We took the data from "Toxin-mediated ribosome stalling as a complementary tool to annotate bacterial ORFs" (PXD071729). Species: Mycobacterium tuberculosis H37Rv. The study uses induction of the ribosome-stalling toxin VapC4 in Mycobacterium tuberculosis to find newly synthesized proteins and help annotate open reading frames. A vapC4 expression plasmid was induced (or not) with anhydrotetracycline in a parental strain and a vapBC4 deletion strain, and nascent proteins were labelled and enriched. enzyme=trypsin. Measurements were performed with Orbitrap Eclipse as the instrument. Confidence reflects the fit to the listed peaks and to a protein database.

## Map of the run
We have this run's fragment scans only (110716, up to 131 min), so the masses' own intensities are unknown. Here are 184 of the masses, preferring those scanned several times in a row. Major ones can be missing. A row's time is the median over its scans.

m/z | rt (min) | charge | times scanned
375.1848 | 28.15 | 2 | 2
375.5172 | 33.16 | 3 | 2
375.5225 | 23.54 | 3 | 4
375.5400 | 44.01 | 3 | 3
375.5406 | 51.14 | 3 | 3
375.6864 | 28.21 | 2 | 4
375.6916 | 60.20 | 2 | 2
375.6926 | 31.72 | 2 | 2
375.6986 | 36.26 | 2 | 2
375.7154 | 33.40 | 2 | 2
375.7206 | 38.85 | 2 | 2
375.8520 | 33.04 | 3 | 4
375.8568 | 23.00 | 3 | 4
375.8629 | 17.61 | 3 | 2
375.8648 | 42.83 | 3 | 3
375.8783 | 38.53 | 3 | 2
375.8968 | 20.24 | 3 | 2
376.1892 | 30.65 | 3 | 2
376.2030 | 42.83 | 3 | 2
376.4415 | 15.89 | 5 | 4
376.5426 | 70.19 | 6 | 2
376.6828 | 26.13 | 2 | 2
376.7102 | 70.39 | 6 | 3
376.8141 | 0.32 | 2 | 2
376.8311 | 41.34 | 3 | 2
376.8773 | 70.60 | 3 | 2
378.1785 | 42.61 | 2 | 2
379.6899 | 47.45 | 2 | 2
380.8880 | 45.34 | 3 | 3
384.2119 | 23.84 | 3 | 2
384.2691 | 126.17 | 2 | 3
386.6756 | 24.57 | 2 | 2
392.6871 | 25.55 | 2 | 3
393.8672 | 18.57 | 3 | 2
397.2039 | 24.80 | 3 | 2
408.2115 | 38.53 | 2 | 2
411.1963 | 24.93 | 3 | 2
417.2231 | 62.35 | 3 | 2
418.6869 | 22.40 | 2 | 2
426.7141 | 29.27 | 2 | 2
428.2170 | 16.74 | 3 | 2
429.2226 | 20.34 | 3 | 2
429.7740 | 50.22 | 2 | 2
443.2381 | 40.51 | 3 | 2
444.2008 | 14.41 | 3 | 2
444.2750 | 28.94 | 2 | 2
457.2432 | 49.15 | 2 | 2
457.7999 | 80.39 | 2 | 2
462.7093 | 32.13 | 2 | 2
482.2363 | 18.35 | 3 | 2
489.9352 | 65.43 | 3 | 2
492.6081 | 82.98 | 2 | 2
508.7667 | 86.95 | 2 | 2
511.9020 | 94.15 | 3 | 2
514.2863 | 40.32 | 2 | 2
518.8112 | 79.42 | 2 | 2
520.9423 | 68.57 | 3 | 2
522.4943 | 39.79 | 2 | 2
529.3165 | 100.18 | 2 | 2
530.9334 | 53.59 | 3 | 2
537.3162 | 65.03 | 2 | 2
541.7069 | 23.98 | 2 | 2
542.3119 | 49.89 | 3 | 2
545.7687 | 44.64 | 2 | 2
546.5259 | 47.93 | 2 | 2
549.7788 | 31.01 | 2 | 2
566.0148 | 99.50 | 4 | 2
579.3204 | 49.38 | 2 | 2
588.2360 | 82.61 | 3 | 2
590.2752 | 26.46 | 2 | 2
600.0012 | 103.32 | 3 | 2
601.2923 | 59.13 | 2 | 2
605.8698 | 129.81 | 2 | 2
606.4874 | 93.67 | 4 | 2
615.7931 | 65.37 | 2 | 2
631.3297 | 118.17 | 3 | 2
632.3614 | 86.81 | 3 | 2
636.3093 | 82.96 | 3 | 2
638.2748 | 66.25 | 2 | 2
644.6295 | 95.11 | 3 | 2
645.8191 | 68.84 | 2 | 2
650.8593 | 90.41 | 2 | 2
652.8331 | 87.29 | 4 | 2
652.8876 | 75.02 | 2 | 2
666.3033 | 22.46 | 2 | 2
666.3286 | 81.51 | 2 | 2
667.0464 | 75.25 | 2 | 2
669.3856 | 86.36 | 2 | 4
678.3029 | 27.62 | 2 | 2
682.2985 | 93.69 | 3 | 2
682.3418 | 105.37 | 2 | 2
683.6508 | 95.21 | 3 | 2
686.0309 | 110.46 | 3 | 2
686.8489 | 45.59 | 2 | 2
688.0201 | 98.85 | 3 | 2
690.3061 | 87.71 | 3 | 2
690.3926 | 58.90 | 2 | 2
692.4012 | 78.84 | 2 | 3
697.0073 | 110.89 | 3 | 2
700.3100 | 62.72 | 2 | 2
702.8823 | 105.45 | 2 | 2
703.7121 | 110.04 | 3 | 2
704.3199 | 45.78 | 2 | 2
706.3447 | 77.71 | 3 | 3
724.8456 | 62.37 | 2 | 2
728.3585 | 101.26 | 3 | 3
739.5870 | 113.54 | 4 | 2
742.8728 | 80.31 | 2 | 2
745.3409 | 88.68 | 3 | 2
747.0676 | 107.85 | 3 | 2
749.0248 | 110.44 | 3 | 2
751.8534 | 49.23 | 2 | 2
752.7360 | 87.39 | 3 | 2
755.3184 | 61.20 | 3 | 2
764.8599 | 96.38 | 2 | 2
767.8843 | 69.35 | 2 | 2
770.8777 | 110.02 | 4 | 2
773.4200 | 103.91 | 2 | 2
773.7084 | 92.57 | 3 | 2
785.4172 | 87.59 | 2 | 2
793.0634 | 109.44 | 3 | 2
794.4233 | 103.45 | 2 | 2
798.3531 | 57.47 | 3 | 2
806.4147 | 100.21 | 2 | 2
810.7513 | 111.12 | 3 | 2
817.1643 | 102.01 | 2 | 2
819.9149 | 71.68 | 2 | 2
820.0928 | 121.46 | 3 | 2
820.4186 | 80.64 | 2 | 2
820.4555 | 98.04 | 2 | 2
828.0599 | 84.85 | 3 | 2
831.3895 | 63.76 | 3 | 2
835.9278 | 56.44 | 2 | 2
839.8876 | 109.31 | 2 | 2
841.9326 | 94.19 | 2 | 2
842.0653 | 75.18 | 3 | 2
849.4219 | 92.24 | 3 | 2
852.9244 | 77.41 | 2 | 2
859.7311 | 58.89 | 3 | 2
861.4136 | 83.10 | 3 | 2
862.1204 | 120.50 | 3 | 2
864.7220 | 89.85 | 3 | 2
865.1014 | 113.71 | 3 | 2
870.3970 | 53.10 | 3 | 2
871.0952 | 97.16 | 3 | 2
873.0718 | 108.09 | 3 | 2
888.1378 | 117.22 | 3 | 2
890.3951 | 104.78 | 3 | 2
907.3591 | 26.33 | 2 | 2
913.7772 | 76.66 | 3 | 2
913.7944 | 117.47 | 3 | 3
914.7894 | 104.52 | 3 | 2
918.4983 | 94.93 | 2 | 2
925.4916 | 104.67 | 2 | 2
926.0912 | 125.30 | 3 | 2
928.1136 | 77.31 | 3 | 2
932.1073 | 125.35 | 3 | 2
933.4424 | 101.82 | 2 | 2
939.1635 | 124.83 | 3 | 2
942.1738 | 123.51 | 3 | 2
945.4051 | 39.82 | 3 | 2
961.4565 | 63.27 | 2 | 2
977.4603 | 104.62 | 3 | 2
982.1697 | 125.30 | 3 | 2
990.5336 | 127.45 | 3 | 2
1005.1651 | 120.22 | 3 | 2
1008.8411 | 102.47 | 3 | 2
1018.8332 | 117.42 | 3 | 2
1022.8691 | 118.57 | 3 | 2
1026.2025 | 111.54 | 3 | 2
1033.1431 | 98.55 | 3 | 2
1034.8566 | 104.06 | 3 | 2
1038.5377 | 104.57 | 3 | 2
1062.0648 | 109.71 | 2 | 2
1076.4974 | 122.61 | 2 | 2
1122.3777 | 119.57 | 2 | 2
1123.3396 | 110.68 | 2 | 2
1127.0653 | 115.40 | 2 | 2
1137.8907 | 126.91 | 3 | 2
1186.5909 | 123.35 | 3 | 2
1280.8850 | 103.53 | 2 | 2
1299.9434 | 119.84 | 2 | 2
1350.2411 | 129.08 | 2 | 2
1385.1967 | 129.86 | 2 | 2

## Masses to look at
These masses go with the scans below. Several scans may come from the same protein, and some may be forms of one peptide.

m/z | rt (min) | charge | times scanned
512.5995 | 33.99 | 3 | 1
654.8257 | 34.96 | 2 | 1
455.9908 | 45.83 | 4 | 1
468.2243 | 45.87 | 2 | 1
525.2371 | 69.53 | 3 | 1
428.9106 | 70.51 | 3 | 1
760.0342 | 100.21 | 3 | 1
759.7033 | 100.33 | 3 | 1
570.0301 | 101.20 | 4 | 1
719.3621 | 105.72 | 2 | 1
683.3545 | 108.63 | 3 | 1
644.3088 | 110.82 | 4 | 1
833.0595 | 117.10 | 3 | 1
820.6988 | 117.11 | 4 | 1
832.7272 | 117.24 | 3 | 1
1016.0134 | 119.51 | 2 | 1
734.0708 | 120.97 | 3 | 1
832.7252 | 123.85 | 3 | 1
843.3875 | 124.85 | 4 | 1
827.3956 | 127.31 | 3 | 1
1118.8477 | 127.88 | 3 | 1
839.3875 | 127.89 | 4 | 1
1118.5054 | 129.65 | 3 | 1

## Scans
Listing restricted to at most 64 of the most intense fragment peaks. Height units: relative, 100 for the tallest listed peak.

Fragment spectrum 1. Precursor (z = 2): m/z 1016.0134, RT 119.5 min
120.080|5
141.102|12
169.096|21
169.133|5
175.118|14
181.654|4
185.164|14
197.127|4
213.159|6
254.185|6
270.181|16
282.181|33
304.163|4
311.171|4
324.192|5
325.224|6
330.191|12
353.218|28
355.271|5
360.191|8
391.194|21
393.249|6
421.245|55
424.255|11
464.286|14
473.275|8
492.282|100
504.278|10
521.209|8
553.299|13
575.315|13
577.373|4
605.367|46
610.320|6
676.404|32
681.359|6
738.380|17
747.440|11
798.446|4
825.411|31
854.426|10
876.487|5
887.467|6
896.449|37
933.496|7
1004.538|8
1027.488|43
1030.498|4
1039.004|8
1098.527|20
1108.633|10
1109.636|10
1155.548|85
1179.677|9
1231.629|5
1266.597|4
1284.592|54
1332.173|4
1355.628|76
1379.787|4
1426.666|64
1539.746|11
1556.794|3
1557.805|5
Assignment: [Gln->pyro-Glu]-QVLPALAAEGAMASYALSER
Reliability: secure, 99%
Annotated peaks: 141.102 -> internal PA-CO | 169.096 -> internal PA | 175.118 -> y1 | 185.164 -> internal VL-CO | 213.159 -> internal VL | 282.181 -> internal LPA | 304.163 -> y2 | 324.192 -> b3 | 353.218 -> internal PALA | 391.194 -> y3 | 393.249 -> a4 | 421.245 -> b4 | 424.255 -> internal PALAA | 464.286 -> a5 | 492.282 -> b5 | 504.278 -> y4 | 553.299 -> internal PALAAE | 575.315 -> y5 | 577.373 -> a6 | 605.367 -> b6 | 676.404 -> b7 | 738.380 -> y6 | 747.440 -> b8 | 825.411 -> y7 | 854.426 -> y17^2+ | 876.487 -> b9 | 896.449 -> y8 | 1004.538 -> b11 | 1027.488 -> y9 | 1098.527 -> y10 | 1155.548 -> y11 | 1284.592 -> y12 | 1355.628 -> y13 | 1426.666 -> y14 | 1539.746 -> y15

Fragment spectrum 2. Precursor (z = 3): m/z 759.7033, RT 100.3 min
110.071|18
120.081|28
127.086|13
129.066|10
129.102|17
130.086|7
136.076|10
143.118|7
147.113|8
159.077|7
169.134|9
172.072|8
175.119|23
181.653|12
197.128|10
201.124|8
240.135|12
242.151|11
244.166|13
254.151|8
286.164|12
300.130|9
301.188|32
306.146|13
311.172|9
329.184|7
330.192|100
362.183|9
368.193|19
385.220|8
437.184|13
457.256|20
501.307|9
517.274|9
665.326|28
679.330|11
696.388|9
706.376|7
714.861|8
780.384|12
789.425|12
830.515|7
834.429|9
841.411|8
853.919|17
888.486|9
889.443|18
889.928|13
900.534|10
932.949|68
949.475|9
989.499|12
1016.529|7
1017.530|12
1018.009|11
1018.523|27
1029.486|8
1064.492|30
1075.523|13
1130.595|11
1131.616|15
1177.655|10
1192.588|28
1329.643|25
Assignment: GANGISAFMVHKDDEGFTVGPK
Reliability: secure, 99%
Annotated peaks: 110.071 -> imm H | 120.081 -> imm F | 129.066 -> b2 | 129.102 -> y1-H2O | 130.086 -> y1-NH3 | 147.113 -> y1 | 159.077 -> internal SA | 172.072 -> internal NG | 201.124 -> internal IS | 242.151 -> y5-H2O^2+ | 244.166 -> y2 | 254.151 -> internal VGP | 300.130 -> b4 | 301.188 -> y3 | 306.146 -> internal SAF | 329.184 -> internal GISA | 437.184 -> internal SAFM | 501.307 -> y5 | 665.326 -> y12^2+ | 714.861 -> y13^2+ | 780.384 -> y14^2+ | 834.429 -> y8 | 853.919 -> y15^2+ | 889.443 -> y16^2+ | 932.949 -> y17^2+ | 949.475 -> y9 | 989.499 -> y18^2+ | 1018.009 -> y19^2+ | 1064.492 -> y10 | 1192.588 -> y11 | 1329.643 -> y12

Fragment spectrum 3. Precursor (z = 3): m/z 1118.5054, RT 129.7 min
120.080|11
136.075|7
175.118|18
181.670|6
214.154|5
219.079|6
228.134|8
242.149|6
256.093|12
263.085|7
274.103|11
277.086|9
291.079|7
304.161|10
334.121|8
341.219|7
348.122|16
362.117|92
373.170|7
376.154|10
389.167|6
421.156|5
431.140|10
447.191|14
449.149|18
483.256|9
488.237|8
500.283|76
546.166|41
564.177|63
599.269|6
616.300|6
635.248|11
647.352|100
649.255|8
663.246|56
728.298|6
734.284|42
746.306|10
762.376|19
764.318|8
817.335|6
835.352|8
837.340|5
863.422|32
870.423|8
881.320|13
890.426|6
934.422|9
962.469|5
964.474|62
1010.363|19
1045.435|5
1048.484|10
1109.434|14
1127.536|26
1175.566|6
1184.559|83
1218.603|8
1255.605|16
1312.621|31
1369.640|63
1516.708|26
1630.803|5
Assignment: C[Pyro-carbamidomethyl]FASDVAM[Oxidation]EVTTDAVQLFGGAGYTTDFPVER
Reliability: favoured, 75%
Annotated peaks: 120.080 -> imm F | 136.075 -> imm Y | 175.118 -> y1 | 214.154 -> internal QL-CO | 219.079 -> internal AM[Oxidation] | 228.134 -> internal VQ | 242.149 -> internal QL | 256.093 -> internal ASD-H2O | 263.085 -> a2 | 274.103 -> internal ASD | 277.086 -> internal M[Oxidation]E | 291.079 -> b2 | 304.161 -> y2 | 334.121 -> a3 | 341.219 -> internal VQL | 348.122 -> internal AM[Oxidation]E | 362.117 -> b3 | 373.170 -> internal ASDV | 376.154 -> internal M[Oxidation]EV | 389.167 -> internal TTDA | 421.156 -> a4 | 431.140 -> b4-H2O | 447.191 -> internal VAM[Oxidation]E | 449.149 -> b4 | 483.256 -> y4-NH3 | 500.283 -> y4 | 546.166 -> b5-H2O | 564.177 -> b5 | 635.248 -> a6 | 647.352 -> y5 | 663.246 -> b6 | 734.284 -> b7 | 762.376 -> y6 | 863.422 -> y7 | 870.423 -> y16-H2O^2+ | 881.320 -> b8 | 964.474 -> y8 | 1010.363 -> b9 | 1045.435 -> b10-CH4SO | 1109.434 -> b10 | 1127.536 -> y9 | 1184.559 -> y10 | 1255.605 -> y11 | 1312.621 -> y12 | 1369.640 -> y13 | 1516.708 -> y14

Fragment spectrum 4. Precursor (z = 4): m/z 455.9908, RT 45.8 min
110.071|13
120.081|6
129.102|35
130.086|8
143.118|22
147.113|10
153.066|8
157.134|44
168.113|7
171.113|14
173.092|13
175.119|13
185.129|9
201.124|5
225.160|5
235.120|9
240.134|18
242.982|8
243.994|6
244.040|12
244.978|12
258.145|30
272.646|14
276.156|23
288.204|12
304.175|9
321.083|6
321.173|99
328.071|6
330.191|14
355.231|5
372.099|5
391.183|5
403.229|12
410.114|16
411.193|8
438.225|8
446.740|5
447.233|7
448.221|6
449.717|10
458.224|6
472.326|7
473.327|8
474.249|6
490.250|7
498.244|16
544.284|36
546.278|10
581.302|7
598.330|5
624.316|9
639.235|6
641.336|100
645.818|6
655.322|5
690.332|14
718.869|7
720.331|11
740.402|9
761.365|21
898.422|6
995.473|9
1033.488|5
Assignment: ALAEKEIAPHAAEVDEK
Reliability: secure, 99%
Annotated peaks: 110.071 -> imm H | 129.102 -> y1-H2O | 130.086 -> y1-NH3 | 147.113 -> y1 | 157.134 -> a2 | 185.129 -> b2 | 258.145 -> y2-H2O | 276.156 -> y2 | 391.183 -> y3 | 449.717 -> y8^2+ | 458.224 -> internal AEKE | 490.250 -> y4 | 498.244 -> y9^2+ | 546.278 -> y15^3+ | 581.302 -> y11-H2O^2+ | 645.818 -> y12-H2O^2+ | 690.332 -> y6 | 718.869 -> y13^2+ | 761.365 -> y7 | 898.422 -> y8 | 995.473 -> y9

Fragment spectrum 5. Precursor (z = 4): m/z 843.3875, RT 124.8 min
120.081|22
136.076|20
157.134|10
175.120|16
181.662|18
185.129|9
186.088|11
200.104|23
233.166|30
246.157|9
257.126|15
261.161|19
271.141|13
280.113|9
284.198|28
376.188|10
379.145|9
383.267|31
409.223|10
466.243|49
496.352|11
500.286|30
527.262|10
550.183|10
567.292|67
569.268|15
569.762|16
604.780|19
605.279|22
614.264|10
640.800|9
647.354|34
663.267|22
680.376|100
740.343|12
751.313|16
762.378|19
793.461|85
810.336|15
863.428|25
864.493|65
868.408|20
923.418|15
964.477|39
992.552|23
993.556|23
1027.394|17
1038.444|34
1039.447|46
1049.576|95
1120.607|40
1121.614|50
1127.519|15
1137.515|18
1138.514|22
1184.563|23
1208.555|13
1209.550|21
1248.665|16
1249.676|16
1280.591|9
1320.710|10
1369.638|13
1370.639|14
Assignment: C[Carbamidomethyl]FASDVAM[Oxidation]EVTTDAVQLFGGAGYTTDFPVER
Reliability: probable, 90%
Annotated peaks: 120.081 -> imm F | 136.076 -> imm Y | 175.120 -> y1 | 280.113 -> a2 | 379.145 -> b3 | 500.286 -> y4 | 647.354 -> y5 | 751.313 -> b7 | 762.378 -> y6 | 863.428 -> y7 | 964.477 -> y8 | 1027.394 -> b9 | 1184.563 -> y10 | 1369.638 -> y13 | 1370.639 -> y13 isotope
Another precursor seems to contribute: IFDDGDFLDVAAQAGQAIITGYAR, charge 3, m/z 843.09; its peaks: 246.157 -> y2 | 261.161 -> b2 | 376.188 -> b3 | 409.223 -> y3 | 466.243 -> y4 | 567.292 -> y5 | 663.267 -> b6 | 680.376 -> y6 | 793.461 -> y7 | 810.336 -> b7 | 864.493 -> y8 | 923.418 -> b8 | 992.552 -> y9 | 1038.444 -> b9 | 1049.576 -> y10 | 1137.515 -> b10 | 1208.555 -> b11

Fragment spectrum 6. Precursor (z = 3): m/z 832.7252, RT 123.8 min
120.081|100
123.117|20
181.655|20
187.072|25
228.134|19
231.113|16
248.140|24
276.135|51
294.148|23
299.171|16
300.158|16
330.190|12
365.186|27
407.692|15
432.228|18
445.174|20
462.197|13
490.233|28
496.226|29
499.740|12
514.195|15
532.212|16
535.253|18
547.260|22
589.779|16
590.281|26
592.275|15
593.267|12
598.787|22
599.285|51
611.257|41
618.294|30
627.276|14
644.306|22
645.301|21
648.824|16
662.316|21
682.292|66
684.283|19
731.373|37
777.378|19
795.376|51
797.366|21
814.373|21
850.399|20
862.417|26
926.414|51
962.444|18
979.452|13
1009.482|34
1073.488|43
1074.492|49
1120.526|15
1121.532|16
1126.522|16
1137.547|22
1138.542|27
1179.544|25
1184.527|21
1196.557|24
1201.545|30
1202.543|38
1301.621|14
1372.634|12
Assignment: QFGESISTFQAVQFMLADMAM[Oxidation]K
Reliability: secure, 99%
Annotated peaks: 120.081 -> imm F | 187.072 -> internal GE | 228.134 -> internal VQ | 248.140 -> a2 | 276.135 -> b2 | 294.148 -> y2 | 299.171 -> internal QAV | 300.158 -> internal LAD | 365.186 -> y3 | 432.228 -> y4-CH4SO | 445.174 -> b4-NH3 | 462.197 -> b4 | 496.226 -> y4 | 532.212 -> b5-NH3 | 592.275 -> y10-H2O^2+ | 611.257 -> y5 | 618.294 -> y6-CH4SO | 644.306 -> b6-H2O | 662.316 -> b6 | 682.292 -> y6 | 731.373 -> y7-CH4SO | 795.376 -> y7 | 850.399 -> b8 | 862.417 -> y8-CH4SO | 926.414 -> y8 | 979.452 -> b9-H2O | 1009.482 -> y18-NH3^2+ | 1073.488 -> y9 | 1074.492 -> y9 isotope | 1137.547 -> y10-CH4SO | 1138.542 -> y10-CH4SO isotope | 1179.544 -> b11-NH3 | 1184.527 -> y10-NH3 | 1196.557 -> b11 | 1201.545 -> y10 | 1202.543 -> y10 isotope

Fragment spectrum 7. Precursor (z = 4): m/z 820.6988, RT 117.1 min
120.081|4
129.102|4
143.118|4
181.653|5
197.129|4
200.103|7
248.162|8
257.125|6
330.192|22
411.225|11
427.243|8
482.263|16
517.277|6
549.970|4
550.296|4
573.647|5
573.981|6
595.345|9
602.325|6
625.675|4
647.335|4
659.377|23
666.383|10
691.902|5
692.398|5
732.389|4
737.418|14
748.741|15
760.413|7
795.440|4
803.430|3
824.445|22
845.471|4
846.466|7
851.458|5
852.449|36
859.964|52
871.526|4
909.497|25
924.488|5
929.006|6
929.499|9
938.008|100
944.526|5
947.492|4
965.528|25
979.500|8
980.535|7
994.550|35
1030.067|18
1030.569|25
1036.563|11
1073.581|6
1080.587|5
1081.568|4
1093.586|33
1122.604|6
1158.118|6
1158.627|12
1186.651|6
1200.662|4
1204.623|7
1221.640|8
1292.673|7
Assignment: TALATLDHTRPTIGAQAVGIAQGALDAAIAYTK
Reliability: secure, 99%
Annotated peaks: 129.102 -> y1-H2O | 200.103 -> internal AQ | 248.162 -> y2 | 257.125 -> internal GAQ | 411.225 -> y3 | 482.263 -> y4 | 549.970 -> b16^3+ | 573.647 -> b17^3+ | 573.981 -> b17^3+ isotope | 595.345 -> y5 | 602.325 -> y12-H2O^2+ | 625.675 -> b19^3+ | 666.383 -> y6 | 737.418 -> y7 | 748.741 -> b23^3+ | 760.413 -> b15^2+ | 795.440 -> y32^4+ | 824.445 -> b16^2+ | 851.458 -> b17-NH3^2+ | 852.449 -> y8 | 859.964 -> b17^2+ | 909.497 -> b18^2+ | 924.488 -> b9 | 929.006 -> b19-H2O^2+ | 929.499 -> b19-NH3^2+ | 938.008 -> b19^2+ | 965.528 -> y9 | 994.550 -> b20^2+ | 1030.067 -> b21^2+ | 1030.569 -> b21^2+ isotope | 1036.563 -> y10 | 1080.587 -> b10 | 1093.586 -> y11 | 1122.604 -> b23^2+ | 1158.118 -> b24^2+ | 1158.627 -> b24^2+ isotope | 1204.623 -> y12-NH3 | 1221.640 -> y12 | 1292.673 -> y13

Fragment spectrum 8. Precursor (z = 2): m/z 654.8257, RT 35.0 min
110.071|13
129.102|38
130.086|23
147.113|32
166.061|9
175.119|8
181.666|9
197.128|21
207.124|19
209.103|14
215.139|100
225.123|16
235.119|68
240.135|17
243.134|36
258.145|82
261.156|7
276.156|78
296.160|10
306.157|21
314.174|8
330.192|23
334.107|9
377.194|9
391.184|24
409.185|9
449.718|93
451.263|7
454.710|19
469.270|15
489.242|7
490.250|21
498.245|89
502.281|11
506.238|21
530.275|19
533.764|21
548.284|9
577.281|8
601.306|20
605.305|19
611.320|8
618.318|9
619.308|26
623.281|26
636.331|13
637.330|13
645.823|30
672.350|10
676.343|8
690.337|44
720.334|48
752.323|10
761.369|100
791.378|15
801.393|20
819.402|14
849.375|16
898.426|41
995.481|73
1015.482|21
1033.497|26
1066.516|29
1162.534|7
Against scan 4, the neutral mass is about 512.30 Da lighter. Shared peaks include scan 4's y3, y4, y6, y7, y8, y8^2+, y9 and y9^2+.
Assignment: EIAPHAAEVDEK
Reliability: secure, 99%
Annotated peaks: 110.071 -> imm H | 129.102 -> y1-H2O | 130.086 -> y1-NH3 | 147.113 -> y1 | 207.124 -> internal PH-CO | 209.103 -> internal HA | 215.139 -> a2 | 225.123 -> b2-H2O | 235.119 -> internal PH | 243.134 -> b2 | 258.145 -> y2-H2O | 276.156 -> y2 | 296.160 -> b3-H2O | 306.157 -> internal APH | 314.174 -> b3 | 377.194 -> internal APHA | 391.184 -> y3 | 409.185 -> internal HAAE | 449.718 -> y8^2+ | 489.242 -> y9-H2O^2+ | 490.250 -> y4 | 498.245 -> y9^2+ | 506.238 -> internal PHAAE | 530.275 -> b5-H2O | 533.764 -> y10^2+ | 548.284 -> b5 | 601.306 -> b6-H2O | 605.305 -> internal PHAAEV | 645.823 -> precursor-H2O^2+ | 672.350 -> b7-H2O | 690.337 -> y6 | 761.369 -> y7 | 801.393 -> b8-H2O | 819.402 -> b8 | 898.426 -> y8 | 995.481 -> y9 | 1015.482 -> b10-H2O | 1033.497 -> b10 | 1066.516 -> y10 | 1162.534 -> b11

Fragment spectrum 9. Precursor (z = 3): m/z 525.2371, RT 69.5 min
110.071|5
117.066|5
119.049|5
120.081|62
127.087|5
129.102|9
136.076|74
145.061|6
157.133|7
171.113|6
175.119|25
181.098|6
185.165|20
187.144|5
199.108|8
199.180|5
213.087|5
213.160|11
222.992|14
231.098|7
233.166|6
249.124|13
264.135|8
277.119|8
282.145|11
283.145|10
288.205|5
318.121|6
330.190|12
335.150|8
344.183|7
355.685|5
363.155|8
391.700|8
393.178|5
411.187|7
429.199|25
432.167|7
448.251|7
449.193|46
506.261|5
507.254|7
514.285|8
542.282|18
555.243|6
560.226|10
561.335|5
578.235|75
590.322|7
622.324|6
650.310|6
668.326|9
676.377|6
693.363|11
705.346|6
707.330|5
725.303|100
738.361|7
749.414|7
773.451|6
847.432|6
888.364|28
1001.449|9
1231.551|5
Assignment: GSPTTELYFENC[Carbamidomethyl]R
Reliability: secure, 99%
Annotated peaks: 117.066 -> a2 | 120.081 -> imm F | 136.076 -> imm Y | 145.061 -> b2 | 171.113 -> internal PT-CO | 175.119 -> y1 | 181.098 -> internal PT-H2O | 199.108 -> internal PT | 213.087 -> internal TE-H2O | 231.098 -> internal TE | 249.124 -> internal FE-CO | 277.119 -> internal FE | 318.121 -> y2-NH3 | 335.150 -> y2 | 344.183 -> internal TEL | 363.155 -> y5^2+ | 429.199 -> internal PTTE | 432.167 -> y3-NH3 | 449.193 -> y3 | 542.282 -> internal PTTEL | 555.243 -> b6-H2O | 560.226 -> y4-H2O | 578.235 -> y4 | 668.326 -> b7-H2O | 705.346 -> internal PTTELY | 725.303 -> y5 | 888.364 -> y6 | 1001.449 -> y7 | 1231.551 -> y9

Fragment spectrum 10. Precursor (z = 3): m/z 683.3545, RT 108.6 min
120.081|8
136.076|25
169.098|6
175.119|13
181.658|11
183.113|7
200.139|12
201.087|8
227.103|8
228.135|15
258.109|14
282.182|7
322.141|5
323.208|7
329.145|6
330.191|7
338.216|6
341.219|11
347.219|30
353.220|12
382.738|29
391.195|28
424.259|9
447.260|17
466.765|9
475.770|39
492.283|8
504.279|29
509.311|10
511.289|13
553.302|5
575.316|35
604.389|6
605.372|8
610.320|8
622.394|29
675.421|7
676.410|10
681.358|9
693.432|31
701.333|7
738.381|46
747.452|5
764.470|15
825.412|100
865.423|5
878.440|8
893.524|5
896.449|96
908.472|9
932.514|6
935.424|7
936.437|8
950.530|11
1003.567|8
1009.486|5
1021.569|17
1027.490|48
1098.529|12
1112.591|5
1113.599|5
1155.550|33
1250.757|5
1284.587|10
Relative to scan 1, this peptide measures about 17.03 Da heavier. The peaks in common include that scan's y5, y6, y7, y8, y9, y10, y11 and y12. Moved by the same mass: that scan's b3 to 341.219, b5 to 509.311, b6 to 622.394, b7 to 693.432, b8 to 764.470.
Assignment: QVLPALAAEGAMASYALSER
Reliability: secure, 99%
Annotated peaks: 136.076 -> imm Y | 169.098 -> internal PA | 175.119 -> y1 | 200.139 -> a2 | 201.087 -> internal AE | 228.135 -> b2 | 258.109 -> internal AEG | 282.182 -> internal LPA | 322.141 -> internal ASY | 323.208 -> b3-H2O | 329.145 -> internal AAEG | 341.219 -> b3 | 353.220 -> internal PALA | 391.195 -> y3 | 424.259 -> internal PALAA | 492.283 -> b5-NH3 | 504.279 -> y4 | 509.311 -> b5 | 553.302 -> internal PALAAE | 575.316 -> y5 | 604.389 -> b6-H2O | 605.372 -> b6-NH3 | 622.394 -> b6 | 675.421 -> b7-H2O | 676.410 -> b7-NH3 | 693.432 -> b7 | 738.381 -> y6 | 764.470 -> b8 | 825.412 -> y7 | 878.440 -> y8-H2O | 896.449 -> y8 | 950.530 -> b10 | 1003.567 -> b11-H2O | 1009.486 -> y9-H2O | 1021.569 -> b11 | 1027.490 -> y9 | 1098.529 -> y10 | 1155.550 -> y11 | 1284.587 -> y12

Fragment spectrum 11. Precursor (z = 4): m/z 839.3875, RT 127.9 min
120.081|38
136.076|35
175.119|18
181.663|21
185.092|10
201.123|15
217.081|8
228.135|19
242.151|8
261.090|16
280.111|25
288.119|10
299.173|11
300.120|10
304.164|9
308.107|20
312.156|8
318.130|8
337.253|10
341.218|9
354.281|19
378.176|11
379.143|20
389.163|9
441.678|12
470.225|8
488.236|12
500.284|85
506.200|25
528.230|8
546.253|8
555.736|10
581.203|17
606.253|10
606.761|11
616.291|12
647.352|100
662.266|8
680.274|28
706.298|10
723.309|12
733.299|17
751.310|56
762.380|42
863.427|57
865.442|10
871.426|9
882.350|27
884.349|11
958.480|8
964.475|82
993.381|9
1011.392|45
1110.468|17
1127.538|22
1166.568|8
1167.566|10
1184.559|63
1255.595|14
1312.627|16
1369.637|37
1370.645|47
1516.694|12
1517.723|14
Against scan 5, the neutral mass is about 16.00 Da lighter. Shared peaks include that scan's y1, y4, y5, y6, y7, y8, y10 and y13. Moved by the same mass: that scan's b9 to 1011.392.
Assignment: C[Carbamidomethyl]FASDVAMEVTTDAVQLFGGAGYTTDFPVER
Reliability: secure, 99%
Annotated peaks: 120.081 -> imm F | 136.076 -> imm Y | 175.119 -> y1 | 201.123 -> internal VT | 217.081 -> internal TD | 228.135 -> internal VQ | 242.151 -> internal QL | 261.090 -> internal ME | 280.111 -> a2 | 288.119 -> internal TDA | 299.173 -> internal AVQ | 300.120 -> internal TTD-H2O | 304.164 -> y2 | 308.107 -> b2 | 318.130 -> internal TTD | 341.218 -> internal VQL | 379.143 -> b3 | 500.284 -> y4 | 581.203 -> b5 | 647.352 -> y5 | 662.266 -> b6-H2O | 680.274 -> b6 | 723.309 -> a7 | 733.299 -> b7-H2O | 751.310 -> b7 | 762.380 -> y6 | 863.427 -> y7 | 882.350 -> b8 | 964.475 -> y8 | 993.381 -> b9-H2O | 1011.392 -> b9 | 1110.468 -> b10 | 1127.538 -> y9 | 1184.559 -> y10 | 1255.595 -> y11 | 1312.627 -> y12 | 1369.637 -> y13 | 1370.645 -> y13 isotope

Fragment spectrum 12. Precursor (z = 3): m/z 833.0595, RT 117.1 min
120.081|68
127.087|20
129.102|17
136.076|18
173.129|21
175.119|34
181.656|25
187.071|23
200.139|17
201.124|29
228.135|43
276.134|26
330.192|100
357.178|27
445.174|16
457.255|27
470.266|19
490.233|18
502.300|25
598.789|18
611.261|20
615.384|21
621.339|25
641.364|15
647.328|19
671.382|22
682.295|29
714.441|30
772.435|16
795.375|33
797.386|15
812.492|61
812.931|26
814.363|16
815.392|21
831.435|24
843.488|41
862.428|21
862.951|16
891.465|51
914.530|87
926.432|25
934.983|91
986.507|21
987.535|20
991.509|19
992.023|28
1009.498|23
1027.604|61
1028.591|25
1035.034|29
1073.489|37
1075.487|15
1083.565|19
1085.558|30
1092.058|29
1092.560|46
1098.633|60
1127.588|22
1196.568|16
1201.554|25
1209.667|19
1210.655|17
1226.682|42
Assignment: QFGESISTFQAVQFMLADM[Oxidation]AMK at M+1
Reliability: uncertain, 55%
Next best: QFGESISTFQAVQFMLADMAM[Oxidation]K at M+1 [outside chance, 30%]
Localization is not certain.
Annotated peaks (top candidate): 120.081 -> imm F | 129.102 -> y1-H2O | 276.134 -> b2 | 445.174 -> b4-NH3 | 611.261 -> y5 | 682.295 -> y6 | 795.375 -> y7 | 815.392 -> y14-NH3^2+ | 862.428 -> y8-CH4SO | 926.432 -> y8 | 1009.498 -> y18-NH3^2+ | 1073.489 -> y9 | 1196.568 -> b11 | 1201.554 -> y10

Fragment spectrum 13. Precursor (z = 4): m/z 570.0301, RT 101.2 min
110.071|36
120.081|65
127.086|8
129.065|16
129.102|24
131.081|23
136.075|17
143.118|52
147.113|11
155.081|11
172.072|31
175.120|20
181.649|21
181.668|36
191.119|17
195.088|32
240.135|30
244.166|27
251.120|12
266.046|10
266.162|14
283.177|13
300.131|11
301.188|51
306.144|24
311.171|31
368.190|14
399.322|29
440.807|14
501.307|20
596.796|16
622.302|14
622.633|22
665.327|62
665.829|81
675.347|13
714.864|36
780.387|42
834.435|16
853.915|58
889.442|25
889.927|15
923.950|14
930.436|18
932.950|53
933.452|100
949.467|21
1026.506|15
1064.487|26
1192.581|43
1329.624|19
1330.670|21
The same neutral mass as scan 2, in a different charge state. The peaks in common include scan 2's y11, y12, y12^2+, y13^2+, y14^2+, y15^2+, y16^2+ and y17^2+.
Assignment: GANGISAFMVHKDDEGFTVGPK
Reliability: secure, 99%
Annotated peaks: 110.071 -> imm H | 120.081 -> imm F | 127.086 -> internal GP-CO | 129.065 -> b2 | 129.102 -> y1-H2O | 147.113 -> y1 | 155.081 -> internal GP | 172.072 -> internal NG | 244.166 -> y2 | 266.162 -> internal HK | 283.177 -> y3-H2O | 300.131 -> b4 | 301.188 -> y3 | 306.144 -> internal SAF | 501.307 -> y5 | 596.796 -> y11^2+ | 622.302 -> y17^3+ | 622.633 -> y17^3+ isotope | 665.327 -> y12^2+ | 665.829 -> y12^2+ isotope | 714.864 -> y13^2+ | 780.387 -> y14^2+ | 834.435 -> y8 | 853.915 -> y15^2+ | 889.442 -> y16^2+ | 923.950 -> y17-H2O^2+ | 930.436 -> b10-H2O | 932.950 -> y17^2+ | 933.452 -> y17^2+ isotope | 949.467 -> y9 | 1064.487 -> y10 | 1192.581 -> y11 | 1329.624 -> y12

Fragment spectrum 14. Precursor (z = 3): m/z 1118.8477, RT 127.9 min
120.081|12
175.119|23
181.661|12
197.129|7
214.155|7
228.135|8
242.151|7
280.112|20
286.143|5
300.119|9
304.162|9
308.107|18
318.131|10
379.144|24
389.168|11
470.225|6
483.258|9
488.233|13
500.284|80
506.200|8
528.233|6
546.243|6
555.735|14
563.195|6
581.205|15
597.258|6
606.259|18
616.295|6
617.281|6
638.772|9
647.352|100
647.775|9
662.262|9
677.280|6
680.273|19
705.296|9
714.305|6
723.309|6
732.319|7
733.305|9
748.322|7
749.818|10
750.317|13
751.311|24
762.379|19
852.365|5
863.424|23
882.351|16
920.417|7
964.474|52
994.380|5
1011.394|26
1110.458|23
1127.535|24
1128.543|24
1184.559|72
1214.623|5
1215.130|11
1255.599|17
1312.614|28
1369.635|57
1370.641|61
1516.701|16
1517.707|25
Same neutral mass as scan 11, in a different charge state and at about the same time. Recurring here: scan 11's y6, y7, y8, y9, y10, y11, y12 and y13.
Assignment: C[Carbamidomethyl]FASDVAMEVTTDAVQLFGGAGYTTDFPVER
Reliability: secure, 99%
Annotated peaks: 120.081 -> imm F | 175.119 -> y1 | 197.129 -> internal PV | 214.155 -> internal QL-CO | 228.135 -> internal VQ | 242.151 -> internal QL | 280.112 -> a2 | 286.143 -> internal DVA | 300.119 -> internal TTD-H2O | 304.162 -> y2 | 308.107 -> b2 | 318.131 -> internal TTD | 379.144 -> b3 | 389.168 -> internal TTDA | 483.258 -> y4-NH3 | 500.284 -> y4 | 563.195 -> b5-H2O | 581.205 -> b5 | 647.352 -> y5 | 662.262 -> b6-H2O | 680.273 -> b6 | 733.305 -> b7-H2O | 751.311 -> b7 | 762.379 -> y6 | 863.424 -> y7 | 882.351 -> b8 | 964.474 -> y8 | 1011.394 -> b9 | 1110.458 -> b10 | 1127.535 -> y9 | 1128.543 -> y9 isotope | 1184.559 -> y10 | 1255.599 -> y11 | 1312.614 -> y12 | 1369.635 -> y13 | 1370.641 -> y13 isotope | 1516.701 -> y14 | 1517.707 -> y14 isotope

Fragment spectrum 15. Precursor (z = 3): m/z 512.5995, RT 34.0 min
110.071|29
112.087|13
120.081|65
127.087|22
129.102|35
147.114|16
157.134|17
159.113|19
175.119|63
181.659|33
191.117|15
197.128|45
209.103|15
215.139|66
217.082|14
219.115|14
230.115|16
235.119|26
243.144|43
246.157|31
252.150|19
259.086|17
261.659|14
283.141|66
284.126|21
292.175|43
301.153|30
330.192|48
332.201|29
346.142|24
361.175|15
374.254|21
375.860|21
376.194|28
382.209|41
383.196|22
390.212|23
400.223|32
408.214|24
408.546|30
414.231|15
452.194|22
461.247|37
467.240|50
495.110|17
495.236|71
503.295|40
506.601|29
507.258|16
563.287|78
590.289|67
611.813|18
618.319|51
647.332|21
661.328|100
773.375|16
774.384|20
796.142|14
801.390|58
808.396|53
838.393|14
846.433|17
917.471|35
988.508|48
Relative to scan 8, the neutral mass is about 227.14 Da heavier. Moved by the same mass: that scan's y1 to 374.254 (y3 here), y2 to 503.295 (y4 here), y3 to 618.319 (y5 here), y6 to 917.471 (y8 here), y7 to 988.508 (y9 here).
Assignment: EIAPHAAEVDEKAR
Reliability: secure, 99%
Annotated peaks: 110.071 -> imm H | 112.087 -> imm R-NH3 | 175.119 -> y1 | 215.139 -> a2 | 243.144 -> y4-H2O^2+ | 246.157 -> y2 | 252.150 -> y4^2+ | 374.254 -> y3 | 408.214 -> y11^3+ | 408.546 -> y11^3+ isotope | 503.295 -> y4 | 506.601 -> precursor-H2O^3+ | 563.287 -> y10^2+ | 611.813 -> y11^2+ | 618.319 -> y5 | 647.332 -> y12^2+ | 801.390 -> b8-H2O | 846.433 -> y7 | 917.471 -> y8 | 988.508 -> y9

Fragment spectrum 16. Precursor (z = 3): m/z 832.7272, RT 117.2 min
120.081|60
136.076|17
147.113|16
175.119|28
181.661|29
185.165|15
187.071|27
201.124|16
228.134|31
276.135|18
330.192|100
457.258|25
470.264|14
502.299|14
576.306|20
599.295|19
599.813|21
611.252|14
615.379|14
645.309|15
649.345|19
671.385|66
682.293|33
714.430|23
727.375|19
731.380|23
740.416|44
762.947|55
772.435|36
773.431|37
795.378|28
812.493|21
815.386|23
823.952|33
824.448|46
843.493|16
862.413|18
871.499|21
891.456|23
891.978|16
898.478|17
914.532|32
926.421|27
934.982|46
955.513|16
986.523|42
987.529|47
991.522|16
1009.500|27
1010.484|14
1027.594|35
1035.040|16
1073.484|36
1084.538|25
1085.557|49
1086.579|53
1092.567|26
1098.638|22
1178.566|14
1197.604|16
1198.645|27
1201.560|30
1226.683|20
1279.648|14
Same precursor as scan 6, but 7 min earlier. A modification may sit on another residue here, which would move the fragments between the two sites. Shared peaks include scan 6's b2, y5, y6, y7, y8, y9 and y10.
Assignment: QFGESISTFQAVQFMLADM[Oxidation]AMK
Reliability: favoured, 65%
Next best: QFGESISTFQAVQFMLADMAM[Oxidation]K [outside chance, 25%]
Localization is not certain.
Annotated peaks (top candidate): 120.081 -> imm F | 147.113 -> y1 | 276.135 -> b2 | 611.252 -> y5 | 682.293 -> y6 | 731.380 -> y7-CH4SO | 795.378 -> y7 | 815.386 -> y14-NH3^2+ | 862.413 -> y8-CH4SO | 926.421 -> y8 | 1073.484 -> y9 | 1178.566 -> b11-H2O | 1201.560 -> y10

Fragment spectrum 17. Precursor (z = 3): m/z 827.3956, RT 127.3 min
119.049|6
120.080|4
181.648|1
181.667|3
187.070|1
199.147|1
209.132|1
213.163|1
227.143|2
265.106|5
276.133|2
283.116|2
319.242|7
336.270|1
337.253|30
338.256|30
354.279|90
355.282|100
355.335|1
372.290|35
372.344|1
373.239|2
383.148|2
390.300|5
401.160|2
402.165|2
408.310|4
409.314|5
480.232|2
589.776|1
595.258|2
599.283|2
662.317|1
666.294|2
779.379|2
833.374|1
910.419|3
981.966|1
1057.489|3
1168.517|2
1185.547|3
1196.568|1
Relative to scan 6, the neutral mass is about 15.99 Da lighter. The peaks in common include that scan's b2, b6 and b11. Moved by the same mass: scan 6's y4 to 480.232, y5 to 595.258, y6 to 666.294, y7 to 779.379, y8 to 910.419.
Assignment: QFGESISTFQAVQFMLADMAMK
Reliability: probable, 90%
Annotated peaks: 120.080 -> imm F | 276.133 -> b2 | 480.232 -> y4 | 595.258 -> y5 | 662.317 -> b6 | 666.294 -> y6 | 779.379 -> y7 | 833.374 -> b8-NH3 | 910.419 -> y8 | 1057.489 -> y9 | 1168.517 -> y10-NH3 | 1185.547 -> y10 | 1196.568 -> b11

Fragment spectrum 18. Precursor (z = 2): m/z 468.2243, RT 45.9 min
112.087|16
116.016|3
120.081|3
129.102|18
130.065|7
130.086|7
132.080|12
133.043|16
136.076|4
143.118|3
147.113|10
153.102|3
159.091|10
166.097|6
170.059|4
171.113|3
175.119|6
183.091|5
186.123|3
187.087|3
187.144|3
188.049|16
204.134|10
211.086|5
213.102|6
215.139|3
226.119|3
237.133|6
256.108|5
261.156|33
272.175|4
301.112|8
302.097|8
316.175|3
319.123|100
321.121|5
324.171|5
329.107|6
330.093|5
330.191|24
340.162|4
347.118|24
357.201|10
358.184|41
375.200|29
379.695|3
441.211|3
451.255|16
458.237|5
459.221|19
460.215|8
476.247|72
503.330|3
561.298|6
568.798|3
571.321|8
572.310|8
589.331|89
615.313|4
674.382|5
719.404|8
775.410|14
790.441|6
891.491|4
Assignment: C[Carbamidomethyl]WITNGGK
Reliability: secure, 99%
Annotated peaks: 129.102 -> y1-H2O | 130.086 -> y1-NH3 | 133.043 -> a1 | 147.113 -> y1 | 159.091 -> imm W | 186.123 -> y2-H2O | 187.144 -> internal IT-CO | 204.134 -> y2 | 215.139 -> internal IT | 261.156 -> y3 | 319.123 -> a2 | 329.107 -> b2-H2O | 347.118 -> b2 | 375.200 -> y4 | 379.695 -> y7-NH3^2+ | 458.237 -> y5-H2O | 459.221 -> precursor-H2O^2+ | 476.247 -> y5 | 571.321 -> y6-H2O | 572.310 -> y6-NH3 | 589.331 -> y6 | 775.410 -> y7

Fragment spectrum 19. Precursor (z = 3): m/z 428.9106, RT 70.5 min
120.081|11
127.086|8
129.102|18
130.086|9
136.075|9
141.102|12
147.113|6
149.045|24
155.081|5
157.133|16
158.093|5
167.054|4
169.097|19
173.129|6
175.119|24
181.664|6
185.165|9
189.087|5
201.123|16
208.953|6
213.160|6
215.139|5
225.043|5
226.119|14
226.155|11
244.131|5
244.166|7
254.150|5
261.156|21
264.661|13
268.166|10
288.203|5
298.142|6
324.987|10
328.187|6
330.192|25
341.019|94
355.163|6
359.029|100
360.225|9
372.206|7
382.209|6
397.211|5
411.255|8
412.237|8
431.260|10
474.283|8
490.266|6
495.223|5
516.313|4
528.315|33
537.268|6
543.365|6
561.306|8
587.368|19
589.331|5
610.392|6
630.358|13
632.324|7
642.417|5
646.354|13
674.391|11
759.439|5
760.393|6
Assignment: VDASASLIPAVNK
Reliability: probable, 90%
Annotated peaks: 129.102 -> y1-H2O | 130.086 -> y1-NH3 | 147.113 -> y1 | 244.131 -> y2-NH3 | 261.156 -> y2 | 264.661 -> y5^2+ | 355.163 -> b4-H2O | 360.225 -> y3 | 431.260 -> y4 | 528.315 -> y5

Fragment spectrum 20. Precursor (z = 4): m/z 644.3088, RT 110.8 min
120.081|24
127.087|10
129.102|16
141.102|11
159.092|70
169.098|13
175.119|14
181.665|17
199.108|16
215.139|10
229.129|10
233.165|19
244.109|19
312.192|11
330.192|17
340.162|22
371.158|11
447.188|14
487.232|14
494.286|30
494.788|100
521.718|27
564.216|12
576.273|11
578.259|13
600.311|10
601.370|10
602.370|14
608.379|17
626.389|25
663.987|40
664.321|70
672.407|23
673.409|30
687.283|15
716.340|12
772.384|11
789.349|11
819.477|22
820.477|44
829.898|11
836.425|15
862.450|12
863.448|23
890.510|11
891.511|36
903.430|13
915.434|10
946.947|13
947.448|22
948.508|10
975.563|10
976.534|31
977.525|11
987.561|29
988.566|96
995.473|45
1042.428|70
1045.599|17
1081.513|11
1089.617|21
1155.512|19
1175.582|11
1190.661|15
Assignment: VGWAGNPSFDLFKLPEEHDEMR
Reliability: probable, 90%
Annotated peaks: 120.081 -> imm F | 129.102 -> a2 | 159.092 -> imm W | 175.119 -> y1 | 340.162 -> internal AGNP | 447.188 -> internal PSFD | 521.718 -> y8^2+ | 578.259 -> y9^2+ | 663.987 -> y16^3+ | 664.321 -> b7-H2O | 687.283 -> y5 | 772.384 -> y12^2+ | 829.898 -> y13^2+ | 903.430 -> y14^2+ | 946.947 -> y15^2+ | 947.448 -> y15^2+ isotope | 995.473 -> y16^2+ | 1042.428 -> y8 | 1155.512 -> y9

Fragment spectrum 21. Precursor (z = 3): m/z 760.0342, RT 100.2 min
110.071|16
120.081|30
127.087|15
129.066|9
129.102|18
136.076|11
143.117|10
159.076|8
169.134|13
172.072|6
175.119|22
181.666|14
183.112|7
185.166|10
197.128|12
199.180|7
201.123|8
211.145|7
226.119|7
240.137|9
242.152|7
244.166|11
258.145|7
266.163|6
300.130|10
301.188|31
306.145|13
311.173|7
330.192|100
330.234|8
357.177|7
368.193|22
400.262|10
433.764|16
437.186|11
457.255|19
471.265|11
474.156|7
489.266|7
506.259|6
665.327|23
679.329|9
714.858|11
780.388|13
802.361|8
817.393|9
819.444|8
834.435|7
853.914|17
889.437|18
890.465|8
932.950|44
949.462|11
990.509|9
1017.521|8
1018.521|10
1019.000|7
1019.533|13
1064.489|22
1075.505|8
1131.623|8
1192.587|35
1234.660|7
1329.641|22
Relative to scan 13, this peptide measures about 0.99 Da heavier. Shared peaks include scan 13's y8, y10, y11, y13^2+, y14^2+, y15^2+, y16^2+ and y17^2+.
Assignment: GAN[Deamidated]GISAFMVHKDDEGFTVGPK
Reliability: favoured, 75%
Next best: GANGISAFMVHKDDEGFTVGPK at M+1 [outside chance, 10%]
Either deamidation, or the instrument picked a heavier isotope.
Annotated peaks (top candidate): 110.071 -> imm H | 120.081 -> imm F | 129.066 -> b2 | 129.102 -> y1-H2O | 240.137 -> internal GIS-H2O | 242.152 -> y5-H2O^2+ | 244.166 -> y2 | 258.145 -> internal GIS | 301.188 -> y3 | 306.145 -> internal SAF | 357.177 -> internal AN[Deamidated]GI | 400.262 -> y4 | 437.186 -> internal SAFM | 665.327 -> b13^2+ | 714.858 -> y13^2+ | 780.388 -> y14^2+ | 834.435 -> y8 | 853.914 -> y15^2+ | 889.437 -> y16^2+ | 932.950 -> y17^2+ | 949.462 -> b10 | 1064.489 -> y10 | 1075.505 -> y20^2+ | 1192.587 -> y11 | 1329.641 -> b13

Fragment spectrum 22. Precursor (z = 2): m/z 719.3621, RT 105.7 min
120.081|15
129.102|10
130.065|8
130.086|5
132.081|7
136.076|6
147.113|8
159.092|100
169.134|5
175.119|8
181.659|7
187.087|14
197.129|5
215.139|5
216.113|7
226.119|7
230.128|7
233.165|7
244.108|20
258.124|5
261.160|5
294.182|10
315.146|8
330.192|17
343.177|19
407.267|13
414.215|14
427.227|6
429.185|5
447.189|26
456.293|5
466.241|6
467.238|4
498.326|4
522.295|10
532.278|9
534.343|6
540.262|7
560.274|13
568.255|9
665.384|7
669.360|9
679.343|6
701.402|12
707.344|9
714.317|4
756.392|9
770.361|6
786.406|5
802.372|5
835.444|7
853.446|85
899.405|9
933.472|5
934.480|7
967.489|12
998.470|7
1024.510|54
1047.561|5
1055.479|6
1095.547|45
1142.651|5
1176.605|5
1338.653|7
Assignment: VGWAGNPSFDLFK
Reliability: secure, 99%
Annotated peaks: 120.081 -> imm F | 129.102 -> a2 | 130.086 -> y1-NH3 | 147.113 -> y1 | 159.092 -> imm W | 216.113 -> internal GW-CO | 230.128 -> internal WA-CO | 233.165 -> internal LF-CO | 244.108 -> internal GW | 258.124 -> internal WA | 261.160 -> internal LF | 294.182 -> y2 | 315.146 -> internal GWA | 343.177 -> b3 | 407.267 -> y3 | 414.215 -> b4 | 427.227 -> y7^2+ | 447.189 -> internal PSFD | 522.295 -> y4 | 560.274 -> internal PSFDL | 568.255 -> b6-NH3 | 669.360 -> y5 | 707.344 -> internal PSFDLF | 756.392 -> y6 | 835.444 -> y7-H2O | 853.446 -> y7 | 899.405 -> b9-NH3 | 967.489 -> y8 | 1024.510 -> y9 | 1095.547 -> y10 | 1338.653 -> y12

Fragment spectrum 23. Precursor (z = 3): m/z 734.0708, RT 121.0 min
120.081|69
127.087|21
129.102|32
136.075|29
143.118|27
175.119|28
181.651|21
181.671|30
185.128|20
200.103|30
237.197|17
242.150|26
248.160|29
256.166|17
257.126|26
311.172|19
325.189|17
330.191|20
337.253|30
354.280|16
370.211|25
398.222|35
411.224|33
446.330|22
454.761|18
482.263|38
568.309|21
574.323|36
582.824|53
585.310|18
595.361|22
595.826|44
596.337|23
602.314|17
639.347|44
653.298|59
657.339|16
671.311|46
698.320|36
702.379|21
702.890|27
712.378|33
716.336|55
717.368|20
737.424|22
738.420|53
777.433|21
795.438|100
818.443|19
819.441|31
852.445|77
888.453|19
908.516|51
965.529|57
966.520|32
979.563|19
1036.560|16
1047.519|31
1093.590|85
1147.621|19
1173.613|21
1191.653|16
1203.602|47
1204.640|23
Against scan 7, the neutral mass is about 1079.58 Da lighter. Recurring here: scan 7's y2, y3, y4, y7, y8, y9, y10 and y11.
Assignment: PTIGAQAVGIAQGALDAAIAYTK
Reliability: secure, 99%
Annotated peaks: 129.102 -> y1-H2O | 136.075 -> imm Y | 242.150 -> internal IGA | 248.160 -> y2 | 256.166 -> internal AAI | 257.126 -> internal GAQ | 370.211 -> internal IGAQ | 411.224 -> y3 | 482.263 -> y4 | 568.309 -> b6 | 602.314 -> y12-H2O^2+ | 639.347 -> b7 | 737.424 -> y7 | 738.420 -> b8 | 777.433 -> b9-H2O | 795.438 -> b9 | 852.445 -> y8 | 908.516 -> b10 | 965.529 -> y9 | 979.563 -> b11 | 1036.560 -> y10 | 1093.590 -> y11 | 1147.621 -> b13-NH3

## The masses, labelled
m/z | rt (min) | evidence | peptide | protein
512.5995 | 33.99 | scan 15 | EIAPHAAEVDEKAR | fadE25
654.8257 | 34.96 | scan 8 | EIAPHAAEVDEK | fadE25
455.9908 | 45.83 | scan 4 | ALAEKEIAPHAAEVDEK | fadE25
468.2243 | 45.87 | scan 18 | C[Carbamidomethyl]WITNGGK | fadE25
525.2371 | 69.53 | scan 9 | GSPTTELYFENC[Carbamidomethyl]R | fadE25
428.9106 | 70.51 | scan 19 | VDASASLIPAVNK | fadE25
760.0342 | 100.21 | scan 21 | GAN[Deamidated]GISAFMVHKDDEGFTVGPK (uncertain) | fadE25
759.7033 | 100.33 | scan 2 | GANGISAFMVHKDDEGFTVGPK | fadE25
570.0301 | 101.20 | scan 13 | GANGISAFMVHKDDEGFTVGPK | fadE25
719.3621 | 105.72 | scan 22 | VGWAGNPSFDLFK | fadE25
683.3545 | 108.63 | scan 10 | QVLPALAAEGAMASYALSER | fadE25
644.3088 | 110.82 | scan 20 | VGWAGNPSFDLFKLPEEHDEMR | fadE25
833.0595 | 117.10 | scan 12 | QFGESISTFQAVQFMLADM[Oxidation]AMK at M+1 (site uncertain) | fadE25
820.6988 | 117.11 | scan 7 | TALATLDHTRPTIGAQAVGIAQGALDAAIAYTK | fadE25
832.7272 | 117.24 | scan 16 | QFGESISTFQAVQFMLADM[Oxidation]AMK (site uncertain) | fadE25
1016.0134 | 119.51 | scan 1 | [Gln->pyro-Glu]-QVLPALAAEGAMASYALSER | fadE25
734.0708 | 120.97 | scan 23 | PTIGAQAVGIAQGALDAAIAYTK | fadE25
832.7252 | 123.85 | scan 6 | QFGESISTFQAVQFMLADMAM[Oxidation]K | fadE25
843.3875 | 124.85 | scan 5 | C[Carbamidomethyl]FASDVAM[Oxidation]EVTTDAVQLFGGAGYTTDFPVER | fadE25
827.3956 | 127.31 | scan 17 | QFGESISTFQAVQFMLADMAMK | fadE25
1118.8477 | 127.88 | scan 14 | C[Carbamidomethyl]FASDVAMEVTTDAVQLFGGAGYTTDFPVER | fadE25
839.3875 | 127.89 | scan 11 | C[Carbamidomethyl]FASDVAMEVTTDAVQLFGGAGYTTDFPVER | fadE25
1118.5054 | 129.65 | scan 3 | C[Pyro-carbamidomethyl]FASDVAM[Oxidation]EVTTDAVQLFGGAGYTTDFPVER (uncertain) | fadE25, if the peptide is right

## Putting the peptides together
- Scans 1, 2, 4, 5, 6, 7, 8, 9, 10, 11, 12, 13, 14, 15, 16, 17, 18, 19, 20, 21, 22 and 23: 14 peptides of Probable acyl-CoA dehydrogenase FadE25 (fadE25, P9WQG1). These scans cover residues 2-23, 28-46, 89-101, 118-137, 164-171, 186-207, 215-227, 243-275, 279-300 and 331-361 of its 389 residues. Scan 3 may belong here too.